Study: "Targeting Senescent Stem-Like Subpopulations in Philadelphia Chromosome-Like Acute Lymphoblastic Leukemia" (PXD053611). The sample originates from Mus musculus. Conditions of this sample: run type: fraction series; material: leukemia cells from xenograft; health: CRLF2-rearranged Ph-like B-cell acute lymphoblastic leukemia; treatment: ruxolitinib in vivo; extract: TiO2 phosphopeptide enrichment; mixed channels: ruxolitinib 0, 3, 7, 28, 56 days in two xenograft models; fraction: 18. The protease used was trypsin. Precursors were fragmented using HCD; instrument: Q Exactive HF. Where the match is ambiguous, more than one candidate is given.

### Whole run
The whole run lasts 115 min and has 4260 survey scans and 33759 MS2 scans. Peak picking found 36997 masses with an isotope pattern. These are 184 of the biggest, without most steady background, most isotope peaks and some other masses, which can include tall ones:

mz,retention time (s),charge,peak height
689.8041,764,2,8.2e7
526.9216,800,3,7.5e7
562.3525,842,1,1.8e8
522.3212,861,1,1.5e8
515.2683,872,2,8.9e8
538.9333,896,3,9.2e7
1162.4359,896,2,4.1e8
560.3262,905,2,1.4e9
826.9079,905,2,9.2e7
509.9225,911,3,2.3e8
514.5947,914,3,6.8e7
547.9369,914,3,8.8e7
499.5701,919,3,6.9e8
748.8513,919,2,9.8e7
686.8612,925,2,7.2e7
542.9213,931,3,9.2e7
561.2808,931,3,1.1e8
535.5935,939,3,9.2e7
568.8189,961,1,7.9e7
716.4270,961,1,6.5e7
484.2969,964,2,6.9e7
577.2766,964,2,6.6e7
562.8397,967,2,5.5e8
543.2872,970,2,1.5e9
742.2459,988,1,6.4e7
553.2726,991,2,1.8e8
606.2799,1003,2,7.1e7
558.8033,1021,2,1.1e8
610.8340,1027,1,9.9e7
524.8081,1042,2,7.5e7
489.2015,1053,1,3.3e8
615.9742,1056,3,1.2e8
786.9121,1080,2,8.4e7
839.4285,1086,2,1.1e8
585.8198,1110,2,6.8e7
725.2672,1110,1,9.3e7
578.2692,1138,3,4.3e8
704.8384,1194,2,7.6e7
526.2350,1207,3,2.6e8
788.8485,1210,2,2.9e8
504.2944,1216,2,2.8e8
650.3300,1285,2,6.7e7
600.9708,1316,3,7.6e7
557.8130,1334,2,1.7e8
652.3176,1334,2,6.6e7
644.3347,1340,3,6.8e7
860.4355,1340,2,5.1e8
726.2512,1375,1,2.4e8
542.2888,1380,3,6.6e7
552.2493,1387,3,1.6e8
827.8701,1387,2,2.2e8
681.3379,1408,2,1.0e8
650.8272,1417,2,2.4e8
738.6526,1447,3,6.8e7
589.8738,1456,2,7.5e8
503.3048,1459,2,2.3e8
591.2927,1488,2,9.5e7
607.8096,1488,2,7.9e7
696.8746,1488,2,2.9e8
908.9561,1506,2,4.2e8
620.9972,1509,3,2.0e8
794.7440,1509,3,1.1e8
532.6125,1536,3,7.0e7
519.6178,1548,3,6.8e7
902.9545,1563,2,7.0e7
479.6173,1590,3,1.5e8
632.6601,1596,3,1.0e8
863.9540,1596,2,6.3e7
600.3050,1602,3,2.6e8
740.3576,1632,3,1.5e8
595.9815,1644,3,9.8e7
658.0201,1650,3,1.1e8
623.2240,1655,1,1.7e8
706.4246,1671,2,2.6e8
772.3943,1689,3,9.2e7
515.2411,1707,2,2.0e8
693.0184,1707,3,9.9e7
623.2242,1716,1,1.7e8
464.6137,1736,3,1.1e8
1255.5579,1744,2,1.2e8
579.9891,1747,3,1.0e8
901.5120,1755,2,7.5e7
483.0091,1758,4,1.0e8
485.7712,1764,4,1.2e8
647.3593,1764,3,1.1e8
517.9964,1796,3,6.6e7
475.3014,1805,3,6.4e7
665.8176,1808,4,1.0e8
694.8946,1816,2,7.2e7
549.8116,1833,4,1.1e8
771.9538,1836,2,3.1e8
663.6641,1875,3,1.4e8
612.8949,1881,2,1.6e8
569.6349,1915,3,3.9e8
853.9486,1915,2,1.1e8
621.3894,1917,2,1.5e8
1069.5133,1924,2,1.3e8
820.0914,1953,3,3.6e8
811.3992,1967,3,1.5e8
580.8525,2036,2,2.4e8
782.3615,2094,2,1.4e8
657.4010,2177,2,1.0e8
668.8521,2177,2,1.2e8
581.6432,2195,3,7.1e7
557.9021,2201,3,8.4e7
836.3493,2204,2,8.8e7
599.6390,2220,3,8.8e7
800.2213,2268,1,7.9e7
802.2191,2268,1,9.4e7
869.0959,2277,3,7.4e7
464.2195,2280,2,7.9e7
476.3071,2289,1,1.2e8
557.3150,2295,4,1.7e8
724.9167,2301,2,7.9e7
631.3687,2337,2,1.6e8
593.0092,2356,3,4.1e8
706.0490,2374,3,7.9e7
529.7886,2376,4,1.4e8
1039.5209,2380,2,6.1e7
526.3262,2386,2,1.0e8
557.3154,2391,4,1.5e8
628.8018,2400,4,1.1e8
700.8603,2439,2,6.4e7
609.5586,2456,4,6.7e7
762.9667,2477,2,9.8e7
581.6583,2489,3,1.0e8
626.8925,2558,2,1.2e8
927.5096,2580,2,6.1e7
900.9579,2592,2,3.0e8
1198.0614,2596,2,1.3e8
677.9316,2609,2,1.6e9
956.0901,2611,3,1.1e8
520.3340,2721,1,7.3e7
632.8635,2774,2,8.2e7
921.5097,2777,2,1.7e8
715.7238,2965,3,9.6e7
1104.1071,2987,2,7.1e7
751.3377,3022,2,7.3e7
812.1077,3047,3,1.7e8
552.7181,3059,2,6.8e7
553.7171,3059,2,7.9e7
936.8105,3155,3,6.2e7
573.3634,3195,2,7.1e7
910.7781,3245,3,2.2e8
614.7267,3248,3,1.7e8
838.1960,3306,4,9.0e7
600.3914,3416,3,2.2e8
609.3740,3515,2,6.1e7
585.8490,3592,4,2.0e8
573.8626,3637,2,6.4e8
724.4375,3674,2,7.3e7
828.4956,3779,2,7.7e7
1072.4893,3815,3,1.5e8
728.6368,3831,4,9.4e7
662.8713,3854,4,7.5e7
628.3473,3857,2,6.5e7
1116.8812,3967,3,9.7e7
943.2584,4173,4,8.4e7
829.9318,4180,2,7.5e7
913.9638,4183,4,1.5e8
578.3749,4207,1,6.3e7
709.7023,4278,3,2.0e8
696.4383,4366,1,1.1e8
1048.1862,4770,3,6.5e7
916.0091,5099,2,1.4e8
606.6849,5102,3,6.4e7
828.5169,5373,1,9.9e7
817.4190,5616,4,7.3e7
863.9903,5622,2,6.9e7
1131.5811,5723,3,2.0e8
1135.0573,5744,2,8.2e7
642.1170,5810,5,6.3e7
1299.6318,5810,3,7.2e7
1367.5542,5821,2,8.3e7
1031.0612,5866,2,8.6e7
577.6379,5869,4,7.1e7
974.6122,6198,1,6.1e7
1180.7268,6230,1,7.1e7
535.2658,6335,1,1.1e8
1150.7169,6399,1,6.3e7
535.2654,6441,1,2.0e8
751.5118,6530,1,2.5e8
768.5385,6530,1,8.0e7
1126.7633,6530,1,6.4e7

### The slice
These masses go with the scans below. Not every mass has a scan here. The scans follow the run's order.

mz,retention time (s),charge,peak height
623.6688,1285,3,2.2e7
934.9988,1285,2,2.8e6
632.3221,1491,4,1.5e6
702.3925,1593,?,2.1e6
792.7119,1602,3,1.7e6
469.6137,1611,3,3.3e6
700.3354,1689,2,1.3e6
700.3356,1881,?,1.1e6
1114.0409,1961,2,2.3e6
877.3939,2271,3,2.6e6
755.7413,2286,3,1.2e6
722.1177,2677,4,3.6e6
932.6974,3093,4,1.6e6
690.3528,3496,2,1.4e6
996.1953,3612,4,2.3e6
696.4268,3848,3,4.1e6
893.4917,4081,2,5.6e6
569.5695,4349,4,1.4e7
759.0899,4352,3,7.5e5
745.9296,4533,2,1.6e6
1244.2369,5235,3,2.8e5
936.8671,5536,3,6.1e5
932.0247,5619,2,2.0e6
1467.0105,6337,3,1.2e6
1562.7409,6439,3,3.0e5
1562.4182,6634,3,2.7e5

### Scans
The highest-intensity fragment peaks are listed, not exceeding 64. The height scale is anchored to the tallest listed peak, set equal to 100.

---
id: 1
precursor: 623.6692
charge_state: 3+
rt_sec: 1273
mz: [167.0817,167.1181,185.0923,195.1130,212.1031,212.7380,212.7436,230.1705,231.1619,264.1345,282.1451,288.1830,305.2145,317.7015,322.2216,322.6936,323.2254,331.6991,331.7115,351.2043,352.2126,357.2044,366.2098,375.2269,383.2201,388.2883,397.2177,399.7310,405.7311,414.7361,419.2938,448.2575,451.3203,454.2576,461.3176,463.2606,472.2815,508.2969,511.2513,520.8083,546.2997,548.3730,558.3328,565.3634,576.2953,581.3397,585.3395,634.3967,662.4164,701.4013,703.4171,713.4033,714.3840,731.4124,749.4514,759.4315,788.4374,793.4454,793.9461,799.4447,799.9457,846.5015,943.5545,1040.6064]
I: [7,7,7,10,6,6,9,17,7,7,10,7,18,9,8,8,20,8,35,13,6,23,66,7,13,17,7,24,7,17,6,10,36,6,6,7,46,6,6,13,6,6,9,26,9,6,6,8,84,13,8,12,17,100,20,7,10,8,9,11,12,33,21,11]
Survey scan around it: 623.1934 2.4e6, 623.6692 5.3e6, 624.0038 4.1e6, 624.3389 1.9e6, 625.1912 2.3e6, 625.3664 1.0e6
Candidate sequences:
- [TMTpro]-RNSS[Phospho]PPPSPNK[TMTpro] - high
- [TMTpro]-RNS[Phospho]SPPPSPNK[TMTpro] - very low
Peak identities (first sequence): 451.3203 = y1, 565.3634 = y2, 662.4164 = y3, 331.7115 = y3++, 749.4514 = y4, 375.2269 = y4++, 846.5015 = y5, 943.5545 = y6, 472.2815 = y6++, 1040.6064 = y7, 520.8083 = y7++, 461.3176 = b1, 231.1619 = b1++, 288.1830 = b2++, 331.6991 = b3++, 558.3328 = b2-NH3, 322.6936 = b3-H2O++, 731.4124 = b4-H3PO4, 366.2098 = b4-H3PO4++, 414.7361 = b5-H3PO4++, 463.2606 = b6-H3PO4++, 634.3967 = a3, 167.0817 = PS-H2O internal, 167.1181 = PP-CO internal, 185.0923 = PS internal, 195.1130 = PP internal, 212.1031 = PN internal, 264.1345 = PPS-H2O internal, 282.1451 = PPS internal, 305.2145 = tag ion

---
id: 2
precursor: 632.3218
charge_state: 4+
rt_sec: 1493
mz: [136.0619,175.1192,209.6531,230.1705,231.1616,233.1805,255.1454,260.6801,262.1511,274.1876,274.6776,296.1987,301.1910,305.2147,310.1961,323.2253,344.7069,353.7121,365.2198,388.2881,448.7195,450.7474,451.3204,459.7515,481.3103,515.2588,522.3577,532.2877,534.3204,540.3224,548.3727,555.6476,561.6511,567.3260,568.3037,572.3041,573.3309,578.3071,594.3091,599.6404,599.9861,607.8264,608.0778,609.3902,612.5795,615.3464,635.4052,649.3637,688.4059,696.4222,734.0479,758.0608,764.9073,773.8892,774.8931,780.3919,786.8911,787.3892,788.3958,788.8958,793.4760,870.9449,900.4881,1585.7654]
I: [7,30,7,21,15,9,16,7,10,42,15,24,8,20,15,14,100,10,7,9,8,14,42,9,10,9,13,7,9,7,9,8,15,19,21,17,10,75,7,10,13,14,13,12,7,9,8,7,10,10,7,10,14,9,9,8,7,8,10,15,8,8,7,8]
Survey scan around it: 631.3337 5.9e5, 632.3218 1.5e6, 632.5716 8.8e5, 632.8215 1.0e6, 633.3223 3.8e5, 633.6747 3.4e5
Candidate sequences:
- [TMTpro]-RSAS[Phospho]PDYNRTNSPSSAK[TMTpro] - very high
Peak identities: 451.3204 = y1, 522.3577 = y2, 609.3902 = y3, 696.4222 = y4, 793.4760 = y5, 764.9073 = y11++, 870.9449 = y13++, 231.1616 = b1++, 274.6776 = b2++, 310.1961 = b3++, 301.1910 = b3-H2O++, 688.4059 = b4-H3PO4, 344.7069 = b4-H3PO4++, 900.4881 = b6-H3PO4, 450.7474 = b6-H3PO4++, 774.8931 = b11-H3PO4++, 607.8264 = p-H3PO4++++, 305.2147 = tag ion, 608.0778 = p-H3PO4++++ isotope

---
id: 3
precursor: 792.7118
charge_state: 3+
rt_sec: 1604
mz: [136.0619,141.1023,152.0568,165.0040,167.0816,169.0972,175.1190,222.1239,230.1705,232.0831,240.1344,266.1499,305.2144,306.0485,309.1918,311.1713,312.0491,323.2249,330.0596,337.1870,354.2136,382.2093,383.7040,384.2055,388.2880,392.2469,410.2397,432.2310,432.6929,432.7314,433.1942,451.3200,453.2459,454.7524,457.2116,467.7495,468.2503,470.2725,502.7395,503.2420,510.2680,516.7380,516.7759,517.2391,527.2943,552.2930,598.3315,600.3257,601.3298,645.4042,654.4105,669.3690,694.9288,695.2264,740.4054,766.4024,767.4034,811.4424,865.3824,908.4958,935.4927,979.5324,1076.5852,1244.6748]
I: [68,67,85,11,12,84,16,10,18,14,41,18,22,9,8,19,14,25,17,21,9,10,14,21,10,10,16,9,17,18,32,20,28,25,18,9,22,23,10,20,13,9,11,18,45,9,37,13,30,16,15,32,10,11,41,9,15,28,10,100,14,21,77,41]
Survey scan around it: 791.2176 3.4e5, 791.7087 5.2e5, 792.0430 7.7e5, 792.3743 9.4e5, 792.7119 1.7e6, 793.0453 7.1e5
Candidate sequences: not identified

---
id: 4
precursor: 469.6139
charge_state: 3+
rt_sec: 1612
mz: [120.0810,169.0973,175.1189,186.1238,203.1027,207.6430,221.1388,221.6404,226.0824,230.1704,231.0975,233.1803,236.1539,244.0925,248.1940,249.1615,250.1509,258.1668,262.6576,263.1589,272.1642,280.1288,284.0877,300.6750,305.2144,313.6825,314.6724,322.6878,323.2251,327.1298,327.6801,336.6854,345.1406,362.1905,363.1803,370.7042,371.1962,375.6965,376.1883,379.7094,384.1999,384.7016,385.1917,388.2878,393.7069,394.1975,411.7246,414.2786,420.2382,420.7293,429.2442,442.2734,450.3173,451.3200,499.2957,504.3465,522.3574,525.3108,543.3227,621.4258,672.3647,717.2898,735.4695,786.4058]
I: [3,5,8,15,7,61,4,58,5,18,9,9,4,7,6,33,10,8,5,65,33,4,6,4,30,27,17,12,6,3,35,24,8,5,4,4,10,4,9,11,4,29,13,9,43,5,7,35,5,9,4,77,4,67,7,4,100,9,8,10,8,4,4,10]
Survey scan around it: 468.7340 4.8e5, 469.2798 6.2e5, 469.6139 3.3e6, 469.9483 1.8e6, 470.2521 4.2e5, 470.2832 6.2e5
Candidate sequences:
- [TMTpro]-HTENVAK[TMTpro] - very high
Peak identities: 451.3200 = y1, 522.3574 = y2, 621.4258 = y3, 735.4695 = y4, 442.2734 = b1, 221.6404 = b1++, 543.3227 = b2, 272.1642 = b2++, 672.3647 = b3, 336.6854 = b3++, 786.4058 = b4, 393.7069 = b4++, 504.3465 = y2-H2O, 525.3108 = b2-H2O, 263.1589 = b2-H2O++, 327.6801 = b3-H2O++, 384.7016 = b4-H2O++, 385.1917 = b4-NH3++, 414.2786 = a1, 203.1027 = TE-CO internal, 226.0824 = EN-H2O internal, 231.0975 = TE internal, 244.0925 = EN internal, 327.1298 = TEN-H2O internal, 345.1406 = TEN internal, 305.2144 = tag ion

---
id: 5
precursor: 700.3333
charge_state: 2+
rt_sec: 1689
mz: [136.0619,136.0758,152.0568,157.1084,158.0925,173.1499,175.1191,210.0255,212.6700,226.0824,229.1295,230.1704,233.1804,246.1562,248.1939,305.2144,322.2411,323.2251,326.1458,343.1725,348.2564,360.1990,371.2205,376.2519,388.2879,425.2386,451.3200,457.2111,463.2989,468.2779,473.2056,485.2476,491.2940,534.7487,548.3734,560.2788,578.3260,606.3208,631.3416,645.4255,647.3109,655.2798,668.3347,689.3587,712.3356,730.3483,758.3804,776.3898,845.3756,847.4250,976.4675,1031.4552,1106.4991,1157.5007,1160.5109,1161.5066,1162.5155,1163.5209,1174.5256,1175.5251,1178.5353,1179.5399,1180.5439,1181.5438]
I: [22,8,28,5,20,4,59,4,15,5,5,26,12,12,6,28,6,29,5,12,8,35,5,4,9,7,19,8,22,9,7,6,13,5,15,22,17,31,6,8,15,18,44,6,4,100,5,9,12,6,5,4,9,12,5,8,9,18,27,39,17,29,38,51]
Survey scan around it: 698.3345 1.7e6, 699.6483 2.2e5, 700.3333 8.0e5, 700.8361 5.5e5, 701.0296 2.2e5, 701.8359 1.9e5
Candidate sequences:
- [TMTpro]-WDM[Oxidation]SAENAR - very high
Peak identities: 175.1191 = y1, 246.1562 = y2, 360.1990 = y3, 560.2788 = y5, 647.3109 = y6, 491.2940 = b1, 606.3208 = b2, 157.1084 = y1-H2O, 158.0925 = y1-NH3, 229.1295 = y2-NH3, 343.1725 = y3-NH3, 730.3483 = y7-CH4SO, 845.3756 = y8-CH4SO, 689.3587 = b3-CH4SO, 776.3898 = b4-CH4SO, 847.4250 = b5-CH4SO, 976.4675 = b6-CH4SO, 463.2989 = a1, 578.3260 = a2, 668.3347 = p-CH4SO++, 305.2144 = tag ion

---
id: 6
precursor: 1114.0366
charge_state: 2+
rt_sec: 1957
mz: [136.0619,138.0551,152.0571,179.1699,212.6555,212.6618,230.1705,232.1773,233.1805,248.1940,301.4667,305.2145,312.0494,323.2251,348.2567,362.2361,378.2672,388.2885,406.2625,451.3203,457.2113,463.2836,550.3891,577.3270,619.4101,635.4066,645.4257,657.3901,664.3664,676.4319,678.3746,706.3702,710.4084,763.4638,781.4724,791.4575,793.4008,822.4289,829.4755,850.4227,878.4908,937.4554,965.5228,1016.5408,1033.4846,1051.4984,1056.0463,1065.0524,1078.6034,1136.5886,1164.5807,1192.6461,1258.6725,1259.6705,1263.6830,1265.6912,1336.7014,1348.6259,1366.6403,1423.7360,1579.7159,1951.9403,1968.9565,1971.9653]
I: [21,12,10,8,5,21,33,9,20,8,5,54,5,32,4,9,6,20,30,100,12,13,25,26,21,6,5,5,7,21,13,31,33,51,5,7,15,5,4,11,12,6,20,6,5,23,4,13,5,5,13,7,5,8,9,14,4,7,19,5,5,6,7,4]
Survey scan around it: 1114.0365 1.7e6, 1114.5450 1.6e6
Candidate sequences:
- [TMTpro]-TGNESGSNLSDSGS[Phospho]VK[TMTpro] - high
Peak identities: 451.3203 = y1, 550.3891 = y2, 406.2625 = b1, 463.2836 = b2, 577.3270 = b3, 706.3702 = b4, 793.4008 = b5, 850.4227 = b6, 937.4554 = b7, 1051.4984 = b8, 1164.5807 = b9, 1366.6403 = b11, 619.4101 = y3-H3PO4, 676.4319 = y4-H3PO4, 763.4638 = y5-H3PO4, 878.4908 = y6-H3PO4, 965.5228 = y7-H3PO4, 1078.6034 = y8-H3PO4, 1192.6461 = y9-H3PO4, 1336.7014 = y11-H3PO4, 1423.7360 = y12-H3PO4, 1033.4846 = b8-H2O, 1348.6259 = b11-H2O, 1579.7159 = b14-H3PO4, 378.2672 = a1, 678.3746 = a4, 822.4289 = a6, 1136.5886 = a9, 1065.0524 = p-H3PO4++, 305.2145 = tag ion

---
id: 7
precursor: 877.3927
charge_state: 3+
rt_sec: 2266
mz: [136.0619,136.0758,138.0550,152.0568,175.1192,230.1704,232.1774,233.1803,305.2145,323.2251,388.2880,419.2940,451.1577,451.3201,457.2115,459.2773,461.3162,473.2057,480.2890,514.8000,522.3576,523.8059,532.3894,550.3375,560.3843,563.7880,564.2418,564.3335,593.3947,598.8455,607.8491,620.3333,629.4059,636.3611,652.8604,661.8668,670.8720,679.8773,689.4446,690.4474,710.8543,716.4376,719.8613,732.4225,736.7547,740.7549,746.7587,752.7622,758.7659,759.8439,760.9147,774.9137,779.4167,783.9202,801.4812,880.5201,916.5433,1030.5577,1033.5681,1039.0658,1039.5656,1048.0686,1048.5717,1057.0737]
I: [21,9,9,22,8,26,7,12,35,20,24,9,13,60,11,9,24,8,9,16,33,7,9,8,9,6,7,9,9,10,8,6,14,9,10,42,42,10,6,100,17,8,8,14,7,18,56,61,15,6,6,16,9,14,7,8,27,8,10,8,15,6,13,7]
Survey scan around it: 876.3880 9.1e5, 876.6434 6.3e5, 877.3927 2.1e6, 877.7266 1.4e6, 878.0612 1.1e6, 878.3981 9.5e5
Candidate sequences:
- [TMTpro]-RVS[Phospho]SSRS[Phospho]VS[Phospho]GS[Phospho]PEPAAK[TMTpro] - low
- [TMTpro]-RVSSS[Phospho]RS[Phospho]VS[Phospho]GS[Phospho]PEPAAK[TMTpro] - very low
- [TMTpro]-RVSS[Phospho]SRS[Phospho]VS[Phospho]GS[Phospho]PEPAAK[TMTpro] - very low
Peak identities (first sequence): 451.3201 = y1, 522.3576 = y2, 593.3947 = y3, 690.4474 = y4, 916.5433 = y6, 461.3162 = b1, 560.3843 = b2, 801.4812 = y5-H2O, 629.4059 = b3-H3PO4, 716.4376 = b4-H3PO4, 480.2890 = b6-H3PO4++, 563.7880 = b7-H3PO4++, 532.3894 = a2, 305.2145 = tag ion

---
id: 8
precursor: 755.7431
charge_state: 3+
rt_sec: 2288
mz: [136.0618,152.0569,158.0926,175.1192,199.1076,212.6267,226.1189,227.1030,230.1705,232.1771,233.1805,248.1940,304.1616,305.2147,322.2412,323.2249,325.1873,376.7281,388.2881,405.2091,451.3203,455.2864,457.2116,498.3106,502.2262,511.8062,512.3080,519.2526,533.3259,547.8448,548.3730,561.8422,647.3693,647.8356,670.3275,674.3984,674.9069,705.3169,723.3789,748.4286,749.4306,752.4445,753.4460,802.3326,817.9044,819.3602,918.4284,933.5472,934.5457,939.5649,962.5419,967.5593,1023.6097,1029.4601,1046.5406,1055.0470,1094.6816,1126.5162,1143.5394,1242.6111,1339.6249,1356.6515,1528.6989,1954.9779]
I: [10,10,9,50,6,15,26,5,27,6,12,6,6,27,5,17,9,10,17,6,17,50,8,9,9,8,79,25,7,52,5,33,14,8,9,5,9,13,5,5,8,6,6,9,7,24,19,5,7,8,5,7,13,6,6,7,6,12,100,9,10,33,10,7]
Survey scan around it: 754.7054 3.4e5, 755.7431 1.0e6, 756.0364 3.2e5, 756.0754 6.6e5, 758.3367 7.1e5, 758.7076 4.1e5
Candidate sequences:
- [TMTpro]-K[TMTpro]GDNVPQVNGENTER - very high
Peak identities: 175.1192 = y1, 304.1616 = y2, 405.2091 = y3, 519.2526 = y4, 705.3169 = y6, 819.3602 = y7, 918.4284 = y8, 1143.5394 = y10, 1242.6111 = y11, 1356.6515 = y12, 1528.6989 = y14, 455.2864 = b3++, 1023.6097 = b4, 512.3080 = b4++, 561.8422 = b5++, 674.3984 = b7++, 158.0926 = y1-NH3, 502.2262 = y4-NH3, 802.3326 = y7-NH3, 1029.4601 = y9-NH3, 1126.5162 = y10-NH3, 1339.6249 = y12-NH3, 226.1189 = PQ internal, 325.1873 = VPQ internal, 305.2147 = tag ion

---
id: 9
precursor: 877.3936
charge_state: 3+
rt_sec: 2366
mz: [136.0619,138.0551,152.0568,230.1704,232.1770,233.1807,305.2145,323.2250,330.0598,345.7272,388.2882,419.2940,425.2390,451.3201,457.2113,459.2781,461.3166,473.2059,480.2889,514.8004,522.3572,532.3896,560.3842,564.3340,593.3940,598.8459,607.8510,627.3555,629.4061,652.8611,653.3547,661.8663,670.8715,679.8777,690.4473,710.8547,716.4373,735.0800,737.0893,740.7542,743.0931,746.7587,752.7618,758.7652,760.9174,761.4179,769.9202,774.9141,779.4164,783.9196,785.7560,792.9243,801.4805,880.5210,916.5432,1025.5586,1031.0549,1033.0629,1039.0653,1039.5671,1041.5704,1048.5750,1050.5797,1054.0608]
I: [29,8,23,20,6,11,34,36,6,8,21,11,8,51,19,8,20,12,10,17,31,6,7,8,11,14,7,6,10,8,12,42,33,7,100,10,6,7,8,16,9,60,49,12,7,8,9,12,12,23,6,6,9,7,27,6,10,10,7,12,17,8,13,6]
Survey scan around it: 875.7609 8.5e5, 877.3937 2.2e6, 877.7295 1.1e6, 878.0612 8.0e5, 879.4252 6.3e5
Candidate sequences:
- [TMTpro]-RVS[Phospho]SSRS[Phospho]VS[Phospho]GS[Phospho]PEPAAK[TMTpro] - very low
- [TMTpro]-RVSS[Phospho]SRS[Phospho]VS[Phospho]GS[Phospho]PEPAAK[TMTpro] - very low
- [TMTpro]-RVSSS[Phospho]RS[Phospho]VS[Phospho]GS[Phospho]PEPAAK[TMTpro] - very low
Peak identities (first sequence): 451.3201 = y1, 522.3572 = y2, 593.3940 = y3, 690.4473 = y4, 345.7272 = y4++, 916.5432 = y6, 461.3166 = b1, 560.3842 = b2, 801.4805 = y5-H2O, 629.4061 = b3-H3PO4, 716.4373 = b4-H3PO4, 480.2889 = b6-H3PO4++, 532.3896 = a2, 305.2145 = tag ion

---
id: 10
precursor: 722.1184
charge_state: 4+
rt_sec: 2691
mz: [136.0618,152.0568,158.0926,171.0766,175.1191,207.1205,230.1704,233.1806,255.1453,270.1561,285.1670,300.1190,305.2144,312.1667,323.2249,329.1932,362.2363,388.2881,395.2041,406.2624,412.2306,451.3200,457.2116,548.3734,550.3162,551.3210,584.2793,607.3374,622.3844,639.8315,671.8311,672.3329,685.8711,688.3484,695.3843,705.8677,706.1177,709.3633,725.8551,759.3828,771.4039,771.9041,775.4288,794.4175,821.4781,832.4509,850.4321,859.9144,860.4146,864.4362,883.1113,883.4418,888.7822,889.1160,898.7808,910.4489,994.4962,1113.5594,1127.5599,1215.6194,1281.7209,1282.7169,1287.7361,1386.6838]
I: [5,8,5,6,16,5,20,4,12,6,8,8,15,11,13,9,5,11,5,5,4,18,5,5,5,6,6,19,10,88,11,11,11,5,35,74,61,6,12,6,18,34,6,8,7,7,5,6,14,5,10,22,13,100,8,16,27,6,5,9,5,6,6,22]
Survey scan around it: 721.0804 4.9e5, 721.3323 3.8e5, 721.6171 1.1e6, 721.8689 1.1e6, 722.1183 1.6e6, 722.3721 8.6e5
Candidate sequences: no confident match

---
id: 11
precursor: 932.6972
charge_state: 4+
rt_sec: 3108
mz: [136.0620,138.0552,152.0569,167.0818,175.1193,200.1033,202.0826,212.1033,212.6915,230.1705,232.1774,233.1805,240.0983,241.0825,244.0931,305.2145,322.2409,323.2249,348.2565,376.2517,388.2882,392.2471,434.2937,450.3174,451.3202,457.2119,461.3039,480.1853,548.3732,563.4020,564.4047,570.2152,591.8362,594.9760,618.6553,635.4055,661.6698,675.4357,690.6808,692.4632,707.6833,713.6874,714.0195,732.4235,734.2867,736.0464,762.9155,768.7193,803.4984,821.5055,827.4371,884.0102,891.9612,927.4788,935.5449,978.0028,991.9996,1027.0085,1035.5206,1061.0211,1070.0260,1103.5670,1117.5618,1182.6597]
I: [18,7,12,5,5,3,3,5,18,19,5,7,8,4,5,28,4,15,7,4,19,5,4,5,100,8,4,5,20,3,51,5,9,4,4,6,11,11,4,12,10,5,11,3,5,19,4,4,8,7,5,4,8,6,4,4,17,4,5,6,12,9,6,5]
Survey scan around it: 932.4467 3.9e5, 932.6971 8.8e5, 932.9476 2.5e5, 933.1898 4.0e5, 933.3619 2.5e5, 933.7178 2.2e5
Candidate sequences:
- [TMTpro]-SK[TMTpro]NEDRGEEEAESS[Phospho]ISS[Phospho]TSNEQLK[TMTpro] with an M+1 precursor - very low
- [TMTpro]-SK[TMTpro]NEDRGEEEAESS[Phospho]IS[Phospho]STSNEQLK[TMTpro] with an M+1 precursor - very low
- [TMTpro]-SK[TMTpro]NEDRGEEEAESS[Phospho]ISSTS[Phospho]NEQLK[TMTpro] with an M+1 precursor - very low
- [TMTpro]-SK[TMTpro]NEDRGEEEAESS[Phospho]ISST[Phospho]SNEQLK[TMTpro] with an M+1 precursor - very low
Peak identities (first sequence): 451.3202 = y1, 564.4047 = y2, 692.4632 = y3, 821.5055 = y4, 935.5449 = y5, 392.2471 = b1, 1182.6597 = b5, 591.8362 = b5++, 762.9155 = b8++, 827.4371 = b9++, 891.9612 = b10++, 594.9760 = b10+++, 927.4788 = b11++, 618.6553 = b11+++, 991.9996 = b12++, 661.6698 = b12+++, 1035.5206 = b13++, 690.6808 = b13+++, 434.2937 = y1-NH3, 675.4357 = y3-NH3, 803.4984 = y4-H2O, 1027.0085 = b13-NH3++, 1070.0260 = b14-H3PO4++, 202.0826 = SN internal, 244.0931 = NE internal, 305.2145 = tag ion

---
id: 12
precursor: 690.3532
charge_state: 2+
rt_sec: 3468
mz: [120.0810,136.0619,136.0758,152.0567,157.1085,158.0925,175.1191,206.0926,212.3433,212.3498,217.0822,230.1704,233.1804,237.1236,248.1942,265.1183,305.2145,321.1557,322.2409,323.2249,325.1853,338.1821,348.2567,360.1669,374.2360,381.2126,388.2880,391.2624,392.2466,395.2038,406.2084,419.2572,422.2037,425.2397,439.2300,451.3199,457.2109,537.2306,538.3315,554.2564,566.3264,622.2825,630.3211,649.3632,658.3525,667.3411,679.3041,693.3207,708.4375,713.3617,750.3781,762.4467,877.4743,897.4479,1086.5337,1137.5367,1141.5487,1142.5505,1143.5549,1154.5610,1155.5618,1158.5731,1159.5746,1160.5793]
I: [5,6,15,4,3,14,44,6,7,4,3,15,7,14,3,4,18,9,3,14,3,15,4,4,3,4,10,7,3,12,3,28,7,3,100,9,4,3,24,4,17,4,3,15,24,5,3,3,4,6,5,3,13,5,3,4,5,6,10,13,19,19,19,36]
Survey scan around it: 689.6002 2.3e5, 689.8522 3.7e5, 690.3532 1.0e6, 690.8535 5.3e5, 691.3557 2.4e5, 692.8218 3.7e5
Candidate sequences:
- [TMTpro]-NFM[Oxidation]IDTYR - very high
Peak identities: 175.1191 = y1, 338.1821 = y2, 439.2300 = y3, 554.2564 = y4, 667.3411 = y5, 419.2572 = b1, 566.3264 = b2, 713.3617 = b3, 157.1085 = y1-H2O, 158.0925 = y1-NH3, 321.1557 = y2-NH3, 422.2037 = y3-NH3, 537.2306 = y4-NH3, 750.3781 = y6-CH4SO, 897.4479 = y7-CH4SO, 649.3632 = b3-CH4SO, 762.4467 = b4-CH4SO, 877.4743 = b5-CH4SO, 391.2624 = a1, 538.3315 = a2, 658.3525 = p-CH4SO++, 217.0822 = DT internal, 237.1236 = TY-CO internal, 265.1183 = TY internal, 120.0810 = immonium F, 136.0758 = immonium Y, 305.2145 = tag ion

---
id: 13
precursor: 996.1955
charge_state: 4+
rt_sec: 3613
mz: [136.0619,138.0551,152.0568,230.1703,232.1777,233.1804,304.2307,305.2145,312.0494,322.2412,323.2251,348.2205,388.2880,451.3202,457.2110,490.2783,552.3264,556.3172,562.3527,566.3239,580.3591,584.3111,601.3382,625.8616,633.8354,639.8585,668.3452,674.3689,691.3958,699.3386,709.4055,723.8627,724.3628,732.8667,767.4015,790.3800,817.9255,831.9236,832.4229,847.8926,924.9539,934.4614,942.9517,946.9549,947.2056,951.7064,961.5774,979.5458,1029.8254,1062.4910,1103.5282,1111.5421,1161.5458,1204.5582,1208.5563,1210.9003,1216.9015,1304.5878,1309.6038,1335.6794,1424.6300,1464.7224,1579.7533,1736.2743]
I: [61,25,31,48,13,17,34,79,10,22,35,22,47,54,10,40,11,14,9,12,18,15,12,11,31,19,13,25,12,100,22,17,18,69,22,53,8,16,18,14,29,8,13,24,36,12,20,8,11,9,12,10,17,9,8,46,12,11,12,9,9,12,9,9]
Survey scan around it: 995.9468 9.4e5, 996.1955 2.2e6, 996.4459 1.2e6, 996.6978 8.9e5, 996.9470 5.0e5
Candidate sequences:
- [TMTpro]-AYC[Carbamidomethyl]VYRREMDPEIDT[Phospho]MC[Carbamidomethyl]PGQEAGSAEEK[TMTpro] with an M+1 precursor - very low
Peak identities: 451.3202 = y1, 580.3591 = y2, 709.4055 = y3, 699.3386 = b3, 562.3527 = y2-H2O, 691.3958 = y3-H2O, 305.2145 = tag ion

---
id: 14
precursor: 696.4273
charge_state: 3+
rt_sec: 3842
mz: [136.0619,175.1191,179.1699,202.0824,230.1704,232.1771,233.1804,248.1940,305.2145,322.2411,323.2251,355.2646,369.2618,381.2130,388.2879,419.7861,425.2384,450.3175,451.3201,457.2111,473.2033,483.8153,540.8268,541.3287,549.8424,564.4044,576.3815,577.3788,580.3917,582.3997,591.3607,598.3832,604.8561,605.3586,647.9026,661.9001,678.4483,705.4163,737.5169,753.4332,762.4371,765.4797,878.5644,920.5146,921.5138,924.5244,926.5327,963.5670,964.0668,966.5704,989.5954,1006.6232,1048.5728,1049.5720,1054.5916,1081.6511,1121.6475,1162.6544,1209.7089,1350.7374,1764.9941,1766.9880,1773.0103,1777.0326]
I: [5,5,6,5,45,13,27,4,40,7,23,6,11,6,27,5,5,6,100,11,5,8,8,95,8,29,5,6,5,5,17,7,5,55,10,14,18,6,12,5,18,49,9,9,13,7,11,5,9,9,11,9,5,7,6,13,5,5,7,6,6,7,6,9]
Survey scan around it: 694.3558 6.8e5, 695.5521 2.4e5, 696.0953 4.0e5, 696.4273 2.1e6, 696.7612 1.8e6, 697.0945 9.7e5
Candidate sequences:
- [TMTpro]-K[TMTpro]TQDQISNIK[TMTpro] - very high
Peak identities: 451.3201 = y1, 564.4044 = y2, 678.4483 = y3, 765.4797 = y4, 878.5644 = y5, 1006.6232 = y6, 1121.6475 = y7, 737.5169 = b1, 369.2618 = b1++, 419.7861 = b2++, 483.8153 = b3++, 1081.6511 = b4, 541.3287 = b4++, 1209.7089 = b5, 605.3586 = b5++, 661.9001 = b6++, 705.4163 = b7++, 762.4371 = b8++, 989.5954 = y6-NH3, 753.4332 = b8-H2O++, 202.0824 = SN internal, 305.2145 = tag ion

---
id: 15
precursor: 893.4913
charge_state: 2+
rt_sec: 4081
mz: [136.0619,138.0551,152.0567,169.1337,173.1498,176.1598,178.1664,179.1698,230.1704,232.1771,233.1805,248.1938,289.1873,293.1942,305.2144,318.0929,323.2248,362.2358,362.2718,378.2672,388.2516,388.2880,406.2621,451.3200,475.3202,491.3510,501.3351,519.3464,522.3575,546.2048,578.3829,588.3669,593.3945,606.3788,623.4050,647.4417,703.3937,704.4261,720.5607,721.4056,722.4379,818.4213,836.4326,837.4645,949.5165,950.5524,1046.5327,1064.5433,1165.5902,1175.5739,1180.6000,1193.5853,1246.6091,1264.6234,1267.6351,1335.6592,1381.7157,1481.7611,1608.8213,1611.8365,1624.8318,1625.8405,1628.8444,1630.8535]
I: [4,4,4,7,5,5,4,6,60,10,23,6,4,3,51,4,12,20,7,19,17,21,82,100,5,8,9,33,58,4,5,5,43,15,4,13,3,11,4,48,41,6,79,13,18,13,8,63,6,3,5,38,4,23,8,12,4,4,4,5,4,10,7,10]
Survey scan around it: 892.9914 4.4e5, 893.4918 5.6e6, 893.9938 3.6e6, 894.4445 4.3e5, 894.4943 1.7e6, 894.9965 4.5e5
Candidate sequences:
- [TMTpro]-TLSDDLDEAAK[TMTpro] - very high
Peak identities: 451.3200 = y1, 522.3575 = y2, 593.3945 = y3, 722.4379 = y4, 837.4645 = y5, 950.5524 = y6, 1180.6000 = y8, 1267.6351 = y9, 406.2621 = b1, 519.3464 = b2, 606.3788 = b3, 721.4056 = b4, 836.4326 = b5, 949.5165 = b6, 1064.5433 = b7, 1193.5853 = b8, 1264.6234 = b9, 1335.6592 = b10, 704.4261 = y4-H2O, 501.3351 = b2-H2O, 588.3669 = b3-H2O, 703.3937 = b4-H2O, 818.4213 = b5-H2O, 1046.5327 = b7-H2O, 1175.5739 = b8-H2O, 1246.6091 = b9-H2O, 378.2672 = a1, 491.3510 = a2, 578.3829 = a3, 1165.5902 = a8, 318.0929 = SDD internal, 305.2144 = tag ion

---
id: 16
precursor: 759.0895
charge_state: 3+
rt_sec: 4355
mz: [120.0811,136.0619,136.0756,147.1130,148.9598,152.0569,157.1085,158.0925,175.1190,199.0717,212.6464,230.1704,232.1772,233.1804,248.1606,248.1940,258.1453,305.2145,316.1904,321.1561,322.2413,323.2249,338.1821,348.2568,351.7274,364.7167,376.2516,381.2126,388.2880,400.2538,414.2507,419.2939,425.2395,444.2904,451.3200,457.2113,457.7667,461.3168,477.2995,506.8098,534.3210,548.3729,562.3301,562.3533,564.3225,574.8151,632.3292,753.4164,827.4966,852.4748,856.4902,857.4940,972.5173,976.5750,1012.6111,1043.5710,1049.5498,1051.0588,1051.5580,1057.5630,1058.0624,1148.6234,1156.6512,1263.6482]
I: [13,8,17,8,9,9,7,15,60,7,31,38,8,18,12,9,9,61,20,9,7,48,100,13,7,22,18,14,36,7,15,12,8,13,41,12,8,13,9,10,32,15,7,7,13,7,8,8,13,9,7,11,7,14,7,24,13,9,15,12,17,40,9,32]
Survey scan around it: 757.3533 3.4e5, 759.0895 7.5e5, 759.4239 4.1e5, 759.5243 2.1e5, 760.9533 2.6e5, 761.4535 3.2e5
Candidate sequences:
- [TMTpro]-RVSISEGDDK[TMTpro]IEYR - high
Peak identities: 175.1190 = y1, 338.1821 = y2, 1012.6111 = y5, 506.8098 = y5++, 564.3225 = y6++, 461.3168 = b1, 976.5750 = b6, 1148.6234 = b8, 574.8151 = b8++, 1263.6482 = b9, 632.3292 = b9++, 157.1085 = y1-H2O, 158.0925 = y1-NH3, 321.1561 = y2-NH3, 753.4164 = p-NH3+++, 136.0756 = immonium Y, 305.2145 = tag ion

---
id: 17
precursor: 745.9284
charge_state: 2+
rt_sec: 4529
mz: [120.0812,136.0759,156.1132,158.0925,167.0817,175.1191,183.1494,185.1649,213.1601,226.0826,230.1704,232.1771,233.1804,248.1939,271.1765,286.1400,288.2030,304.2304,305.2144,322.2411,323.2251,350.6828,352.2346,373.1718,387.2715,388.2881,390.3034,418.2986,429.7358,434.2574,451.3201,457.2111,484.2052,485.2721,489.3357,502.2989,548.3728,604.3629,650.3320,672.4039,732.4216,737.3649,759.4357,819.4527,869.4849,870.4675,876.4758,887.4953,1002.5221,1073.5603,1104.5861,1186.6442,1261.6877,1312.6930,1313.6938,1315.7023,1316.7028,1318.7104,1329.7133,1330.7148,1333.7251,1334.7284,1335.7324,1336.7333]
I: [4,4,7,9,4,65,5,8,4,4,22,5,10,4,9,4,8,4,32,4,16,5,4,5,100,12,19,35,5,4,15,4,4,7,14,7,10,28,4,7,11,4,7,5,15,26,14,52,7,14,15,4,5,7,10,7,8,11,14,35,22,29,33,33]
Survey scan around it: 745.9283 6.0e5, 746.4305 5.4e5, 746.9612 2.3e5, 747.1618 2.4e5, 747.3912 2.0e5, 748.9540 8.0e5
Candidate sequences:
- [TMTpro]-LADQSGLDVIR - very high
Peak identities: 175.1191 = y1, 288.2030 = y2, 387.2715 = y3, 502.2989 = y4, 672.4039 = y6, 759.4357 = y7, 887.4953 = y8, 1002.5221 = y9, 1073.5603 = y10, 418.2986 = b1, 489.3357 = b2, 604.3629 = b3, 732.4216 = b4, 819.4527 = b5, 876.4758 = b6, 1104.5861 = b8, 158.0925 = y1-NH3, 271.1765 = y2-NH3, 485.2721 = y4-NH3, 869.4849 = y8-H2O, 870.4675 = y8-NH3, 390.3034 = a1, 185.1649 = VI-CO internal, 213.1601 = VI internal, 286.1400 = GLD internal, 373.1718 = SGLD internal, 305.2144 = tag ion

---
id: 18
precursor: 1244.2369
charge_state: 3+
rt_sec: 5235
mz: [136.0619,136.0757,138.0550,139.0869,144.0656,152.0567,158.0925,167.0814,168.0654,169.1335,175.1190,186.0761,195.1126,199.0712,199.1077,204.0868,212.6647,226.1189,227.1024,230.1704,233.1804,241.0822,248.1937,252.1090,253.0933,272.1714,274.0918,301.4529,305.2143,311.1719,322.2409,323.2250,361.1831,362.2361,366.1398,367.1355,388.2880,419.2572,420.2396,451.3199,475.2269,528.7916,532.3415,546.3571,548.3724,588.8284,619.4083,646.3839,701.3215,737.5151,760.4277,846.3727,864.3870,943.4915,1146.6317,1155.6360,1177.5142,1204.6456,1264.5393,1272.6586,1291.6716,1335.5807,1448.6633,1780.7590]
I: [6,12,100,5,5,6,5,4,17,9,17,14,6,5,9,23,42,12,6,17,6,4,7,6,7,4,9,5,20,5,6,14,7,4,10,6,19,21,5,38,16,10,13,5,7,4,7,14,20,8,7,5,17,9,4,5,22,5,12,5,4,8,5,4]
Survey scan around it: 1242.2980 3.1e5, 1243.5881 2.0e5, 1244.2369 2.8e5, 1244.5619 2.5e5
Candidate sequences:
- [TMTpro]-NLNNS[Phospho]NLFSPVNHDSEDLASPSEYPENGER with an M+1 precursor - moderate
- [TMTpro]-NLNNSNLFS[Phospho]PVNHDSEDLASPSEYPENGER with an M+1 precursor - very low
Peak identities (first sequence): 175.1190 = y1, 361.1831 = y3, 475.2269 = y4, 701.3215 = y6, 864.3870 = y7, 1177.5142 = y10, 1264.5393 = y11, 1335.5807 = y12, 1448.6633 = y13, 419.2572 = b1, 532.3415 = b2, 646.3839 = b3, 760.4277 = b4, 158.0925 = y1-NH3, 846.3727 = y7-H2O, 943.4915 = b6-H3PO4, 311.1719 = PVN internal, 367.1355 = NHD internal, 136.0757 = immonium Y, 305.2143 = tag ion

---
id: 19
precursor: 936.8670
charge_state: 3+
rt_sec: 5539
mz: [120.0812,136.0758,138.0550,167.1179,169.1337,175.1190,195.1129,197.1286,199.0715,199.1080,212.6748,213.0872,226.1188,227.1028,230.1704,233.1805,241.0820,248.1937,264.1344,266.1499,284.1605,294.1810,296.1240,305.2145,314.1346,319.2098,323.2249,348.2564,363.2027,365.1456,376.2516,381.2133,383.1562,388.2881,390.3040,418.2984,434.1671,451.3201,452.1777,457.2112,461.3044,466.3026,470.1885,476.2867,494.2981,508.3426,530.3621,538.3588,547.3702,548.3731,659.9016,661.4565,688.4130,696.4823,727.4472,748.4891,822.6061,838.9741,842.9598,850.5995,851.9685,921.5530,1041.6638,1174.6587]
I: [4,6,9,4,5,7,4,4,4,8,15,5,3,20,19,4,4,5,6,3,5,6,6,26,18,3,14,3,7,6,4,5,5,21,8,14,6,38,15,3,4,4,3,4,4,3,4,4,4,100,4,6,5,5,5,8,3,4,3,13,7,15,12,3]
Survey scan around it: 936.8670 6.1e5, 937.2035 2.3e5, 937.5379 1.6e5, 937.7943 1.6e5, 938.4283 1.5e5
Candidate sequences:
- [TMTpro]-LK[TMTpro]PQENGM[Oxidation]EDPPVSLPK[TMTpro] with an M+1 precursor - very high
Peak identities: 451.3201 = y1, 548.3731 = y2, 661.4565 = y3, 748.4891 = y4, 1041.6638 = y7, 418.2984 = b1, 850.5995 = b2, 538.3588 = b4++, 659.9016 = b6++, 688.4130 = b7++, 530.3621 = y2-H2O, 390.3040 = a1, 822.6061 = a2, 266.1499 = PVS-H2O internal, 284.1605 = PVS internal, 294.1810 = PPV internal, 381.2133 = PPVS internal, 494.2981 = PPVSL internal, 305.2145 = tag ion

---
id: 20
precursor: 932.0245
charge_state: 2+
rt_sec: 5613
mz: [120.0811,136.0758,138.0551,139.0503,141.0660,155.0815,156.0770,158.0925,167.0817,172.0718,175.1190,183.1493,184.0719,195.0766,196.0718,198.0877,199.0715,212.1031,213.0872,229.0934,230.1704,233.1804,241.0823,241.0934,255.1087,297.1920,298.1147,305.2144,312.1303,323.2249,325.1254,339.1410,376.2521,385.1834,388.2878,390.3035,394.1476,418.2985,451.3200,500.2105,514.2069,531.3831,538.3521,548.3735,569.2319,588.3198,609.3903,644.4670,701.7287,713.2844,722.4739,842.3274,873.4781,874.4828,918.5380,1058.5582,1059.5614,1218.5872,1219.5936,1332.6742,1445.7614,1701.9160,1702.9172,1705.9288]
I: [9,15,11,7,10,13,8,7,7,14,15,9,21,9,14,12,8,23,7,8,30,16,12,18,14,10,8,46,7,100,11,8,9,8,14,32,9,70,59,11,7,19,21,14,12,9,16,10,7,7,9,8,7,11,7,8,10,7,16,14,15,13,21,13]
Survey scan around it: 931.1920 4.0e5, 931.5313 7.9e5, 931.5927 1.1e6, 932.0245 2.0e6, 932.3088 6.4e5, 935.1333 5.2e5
Candidate sequences:
- [TMTpro]-LLLC[Carbamidomethyl]GGAPLSATTQR with an M+1 precursor - low
- [TMTpro]-LLLC[Carbamidomethyl]GGAPLSATTQ[Deamidated]R - very low
Peak identities (first sequence): 175.1190 = y1, 873.4781 = y8, 1058.5582 = y11, 1218.5872 = y12, 418.2985 = b1, 531.3831 = b2, 644.4670 = b3, 918.5380 = b6, 158.0925 = y1-NH3, 390.3035 = a1, 305.2144 = tag ion, 874.4828 = y8 isotope, 1059.5614 = y11 isotope, 1219.5936 = y12 isotope

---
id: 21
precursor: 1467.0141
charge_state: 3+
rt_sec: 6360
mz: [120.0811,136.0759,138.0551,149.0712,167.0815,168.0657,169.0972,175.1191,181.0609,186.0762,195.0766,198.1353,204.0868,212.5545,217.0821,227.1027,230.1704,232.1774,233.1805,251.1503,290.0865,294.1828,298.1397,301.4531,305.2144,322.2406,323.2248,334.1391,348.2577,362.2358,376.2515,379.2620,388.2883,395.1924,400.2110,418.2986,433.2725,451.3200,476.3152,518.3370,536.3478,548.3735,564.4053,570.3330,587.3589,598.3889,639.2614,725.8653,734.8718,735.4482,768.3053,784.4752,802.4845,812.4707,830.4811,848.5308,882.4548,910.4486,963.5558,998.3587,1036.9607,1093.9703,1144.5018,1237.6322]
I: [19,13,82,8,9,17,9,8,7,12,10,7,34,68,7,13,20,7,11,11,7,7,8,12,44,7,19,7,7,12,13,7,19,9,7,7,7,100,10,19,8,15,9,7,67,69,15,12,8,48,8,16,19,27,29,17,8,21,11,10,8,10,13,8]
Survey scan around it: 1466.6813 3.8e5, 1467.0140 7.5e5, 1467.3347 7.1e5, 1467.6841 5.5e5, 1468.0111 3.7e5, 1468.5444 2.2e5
Candidate sequences:
- [TMTpro]-GRS[Phospho]PQPPAEEDEDDFDDTLVAIDTYNC[Carbamidomethyl]DLHFK[TMTpro] with an M+1 precursor - high
Peak identities: 451.3200 = y1, 598.3889 = y2, 735.4482 = y3, 848.5308 = y4, 963.5558 = y5, 1237.6322 = y7, 362.2358 = b1, 518.3370 = b2, 910.4486 = b5, 587.3589 = b3-H3PO4, 294.1828 = b3-H3PO4++, 812.4707 = b5-H3PO4, 725.8653 = b11-H3PO4++, 1093.9703 = b17-H3PO4++, 1144.5018 = b18-H3PO4++, 882.4548 = a5, 169.0972 = PA internal, 217.0821 = DT internal, 251.1503 = LH internal, 298.1397 = PAE internal, 395.1924 = PPAE internal, 639.2614 = PPAEED internal, 120.0811 = immonium F, 136.0759 = immonium Y, 305.2144 = tag ion

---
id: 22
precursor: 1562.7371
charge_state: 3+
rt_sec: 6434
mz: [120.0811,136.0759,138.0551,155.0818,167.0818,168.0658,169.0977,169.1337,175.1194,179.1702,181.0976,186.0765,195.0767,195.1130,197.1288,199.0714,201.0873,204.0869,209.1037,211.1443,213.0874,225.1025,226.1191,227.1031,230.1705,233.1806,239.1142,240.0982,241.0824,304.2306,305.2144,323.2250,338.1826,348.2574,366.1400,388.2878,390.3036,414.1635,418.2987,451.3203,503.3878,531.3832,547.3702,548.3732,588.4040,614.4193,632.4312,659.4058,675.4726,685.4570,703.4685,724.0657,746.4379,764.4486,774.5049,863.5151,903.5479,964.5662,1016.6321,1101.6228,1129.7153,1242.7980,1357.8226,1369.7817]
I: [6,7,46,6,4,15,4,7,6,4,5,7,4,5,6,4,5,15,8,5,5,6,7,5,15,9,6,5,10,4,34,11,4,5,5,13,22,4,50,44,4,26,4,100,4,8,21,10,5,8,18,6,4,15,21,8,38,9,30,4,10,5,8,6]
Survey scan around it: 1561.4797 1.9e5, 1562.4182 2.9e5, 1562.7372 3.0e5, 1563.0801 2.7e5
Candidate sequences:
- [TMTpro]-LLTAAELLLDYDTGS[Phospho]EEAEEGAES[Phospho]SQEPVAHTVSEPK[TMTpro] with an M+2 precursor - very low
- [TMTpro]-LLTAAELLLDYDTGSEEAEEGAES[Phospho]S[Phospho]QEPVAHTVSEPK[TMTpro] with an M+2 precursor - very low
- [TMTpro]-LLTAAELLLDYDTGS[Phospho]EEAEEGAESS[Phospho]QEPVAHTVSEPK[TMTpro] with an M+2 precursor - very low
- [TMTpro]-LLTAAELLLDYDT[Phospho]GSEEAEEGAES[Phospho]SQEPVAHTVSEPK[TMTpro] with an M+2 precursor - very low
Peak identities (first sequence): 451.3203 = y1, 548.3732 = y2, 764.4486 = y4, 863.5151 = y5, 964.5662 = y6, 1101.6228 = y7, 418.2987 = b1, 531.3832 = b2, 632.4312 = b3, 703.4685 = b4, 774.5049 = b5, 903.5479 = b6, 1016.6321 = b7, 1129.7153 = b8, 1242.7980 = b9, 1357.8226 = b10, 659.4058 = y3-H2O, 746.4379 = y4-H2O, 614.4193 = b3-H2O, 685.4570 = b4-H2O, 390.3036 = a1, 503.3878 = a2, 675.4726 = a4, 169.1337 = PV-CO internal, 197.1288 = PV internal, 201.0873 = AE internal, 209.1037 = AH internal, 227.1031 = EP internal, 239.1142 = HT internal, 338.1826 = HTV internal, 136.0759 = immonium Y, 305.2144 = tag ion

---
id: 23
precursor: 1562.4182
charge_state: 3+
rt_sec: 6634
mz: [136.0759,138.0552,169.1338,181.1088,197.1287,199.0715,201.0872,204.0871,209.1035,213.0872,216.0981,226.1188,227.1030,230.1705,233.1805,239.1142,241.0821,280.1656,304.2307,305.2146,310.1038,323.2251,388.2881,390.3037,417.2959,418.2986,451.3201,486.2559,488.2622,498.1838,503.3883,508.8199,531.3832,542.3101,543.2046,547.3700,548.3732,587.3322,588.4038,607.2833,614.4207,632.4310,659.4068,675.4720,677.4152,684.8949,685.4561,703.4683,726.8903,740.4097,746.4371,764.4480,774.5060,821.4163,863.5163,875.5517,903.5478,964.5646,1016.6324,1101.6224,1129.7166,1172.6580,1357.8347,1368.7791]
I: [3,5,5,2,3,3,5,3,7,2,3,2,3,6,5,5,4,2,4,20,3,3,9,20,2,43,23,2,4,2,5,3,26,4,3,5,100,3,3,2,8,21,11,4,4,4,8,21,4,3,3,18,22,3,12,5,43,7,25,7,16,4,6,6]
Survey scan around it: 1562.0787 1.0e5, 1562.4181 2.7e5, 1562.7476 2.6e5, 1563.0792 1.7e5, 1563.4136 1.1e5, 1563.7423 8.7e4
Candidate sequences:
- [TMTpro]-LLTAAELLLDYDTGSEEAEEGAES[Phospho]S[Phospho]QEPVAHTVSEPK[TMTpro] with an M+1 precursor - very low
- [TMTpro]-LLTAAELLLDYDTGS[Phospho]EEAEEGAES[Phospho]SQEPVAHTVSEPK[TMTpro] with an M+1 precursor - very low
- [TMTpro]-LLTAAELLLDYDTGS[Phospho]EEAEEGAESS[Phospho]QEPVAHTVSEPK[TMTpro] with an M+1 precursor - very low
- [TMTpro]-LLTAAELLLDYDT[Phospho]GSEEAEEGAES[Phospho]SQEPVAHTVSEPK[TMTpro] with an M+1 precursor - very low
Peak identities (first sequence): 451.3201 = y1, 548.3732 = y2, 677.4152 = y3, 764.4480 = y4, 863.5163 = y5, 964.5646 = y6, 1101.6224 = y7, 1172.6580 = y8, 1368.7791 = y10, 684.8949 = y10++, 418.2986 = b1, 531.3832 = b2, 632.4310 = b3, 703.4683 = b4, 774.5060 = b5, 903.5478 = b6, 1016.6324 = b7, 1129.7166 = b8, 1357.8347 = b10, 659.4068 = y3-H2O, 746.4371 = y4-H2O, 542.3101 = y7-H2O++, 740.4097 = y11-H2O++, 614.4207 = b3-H2O, 685.4561 = b4-H2O, 390.3037 = a1, 503.3883 = a2, 675.4720 = a4, 875.5517 = a6, 169.1338 = PV-CO internal, 181.1088 = AH-CO internal, 197.1287 = PV internal, 201.0872 = AE internal, 209.1035 = AH internal, 227.1030 = EP internal, 239.1142 = HT internal, 136.0759 = immonium Y, 305.2146 = tag ion

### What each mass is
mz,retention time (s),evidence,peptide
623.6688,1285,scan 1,[TMTpro]-RNSS[Phospho]PPPSPNK[TMTpro] (site uncertain)
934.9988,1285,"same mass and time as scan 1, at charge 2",[TMTpro]-RNSS[Phospho]PPPSPNK[TMTpro] (site uncertain)
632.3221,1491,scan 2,[TMTpro]-RSAS[Phospho]PDYNRTNSPSSAK[TMTpro]
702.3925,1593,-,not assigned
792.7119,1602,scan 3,not assigned
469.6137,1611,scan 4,[TMTpro]-HTENVAK[TMTpro]
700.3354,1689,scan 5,[TMTpro]-WDM[Oxidation]SAENAR
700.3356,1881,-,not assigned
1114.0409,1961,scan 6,[TMTpro]-TGNESGSNLSDSGS[Phospho]VK[TMTpro]
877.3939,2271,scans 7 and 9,[TMTpro]-RVS[Phospho]SSRS[Phospho]VS[Phospho]GS[Phospho]PEPAAK[TMTpro] (site uncertain)
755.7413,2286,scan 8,[TMTpro]-K[TMTpro]GDNVPQVNGENTER
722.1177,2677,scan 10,not assigned
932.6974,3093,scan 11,[TMTpro]-SK[TMTpro]NEDRGEEEAESS[Phospho]ISS[Phospho]TSNEQLK[TMTpro] with an M+1 precursor (only a guess)
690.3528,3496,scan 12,[TMTpro]-NFM[Oxidation]IDTYR
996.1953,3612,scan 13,[TMTpro]-AYC[Carbamidomethyl]VYRREMDPEIDT[Phospho]MC[Carbamidomethyl]PGQEAGSAEEK[TMTpro] with an M+1 precursor (only a guess)
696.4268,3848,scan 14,[TMTpro]-K[TMTpro]TQDQISNIK[TMTpro]
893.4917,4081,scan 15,[TMTpro]-TLSDDLDEAAK[TMTpro]
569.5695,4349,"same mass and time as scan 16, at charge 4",[TMTpro]-RVSISEGDDK[TMTpro]IEYR
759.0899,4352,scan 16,[TMTpro]-RVSISEGDDK[TMTpro]IEYR
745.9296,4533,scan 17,[TMTpro]-LADQSGLDVIR
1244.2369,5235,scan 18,[TMTpro]-NLNNS[Phospho]NLFSPVNHDSEDLASPSEYPENGER with an M+1 precursor (uncertain)
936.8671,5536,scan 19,[TMTpro]-LK[TMTpro]PQENGM[Oxidation]EDPPVSLPK[TMTpro] with an M+1 precursor
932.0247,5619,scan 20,[TMTpro]-LLLC[Carbamidomethyl]GGAPLSATTQR with an M+1 precursor (uncertain)
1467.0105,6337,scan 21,[TMTpro]-GRS[Phospho]PQPPAEEDEDDFDDTLVAIDTYNC[Carbamidomethyl]DLHFK[TMTpro] with an M+1 precursor
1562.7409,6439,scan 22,[TMTpro]-LLTAAELLLDYDTGS[Phospho]EEAEEGAES[Phospho]SQEPVAHTVSEPK[TMTpro] with an M+2 precursor (only a guess)
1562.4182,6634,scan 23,[TMTpro]-LLTAAELLLDYDTGSEEAEEGAES[Phospho]S[Phospho]QEPVAHTVSEPK[TMTpro] with an M+1 precursor (only a guess)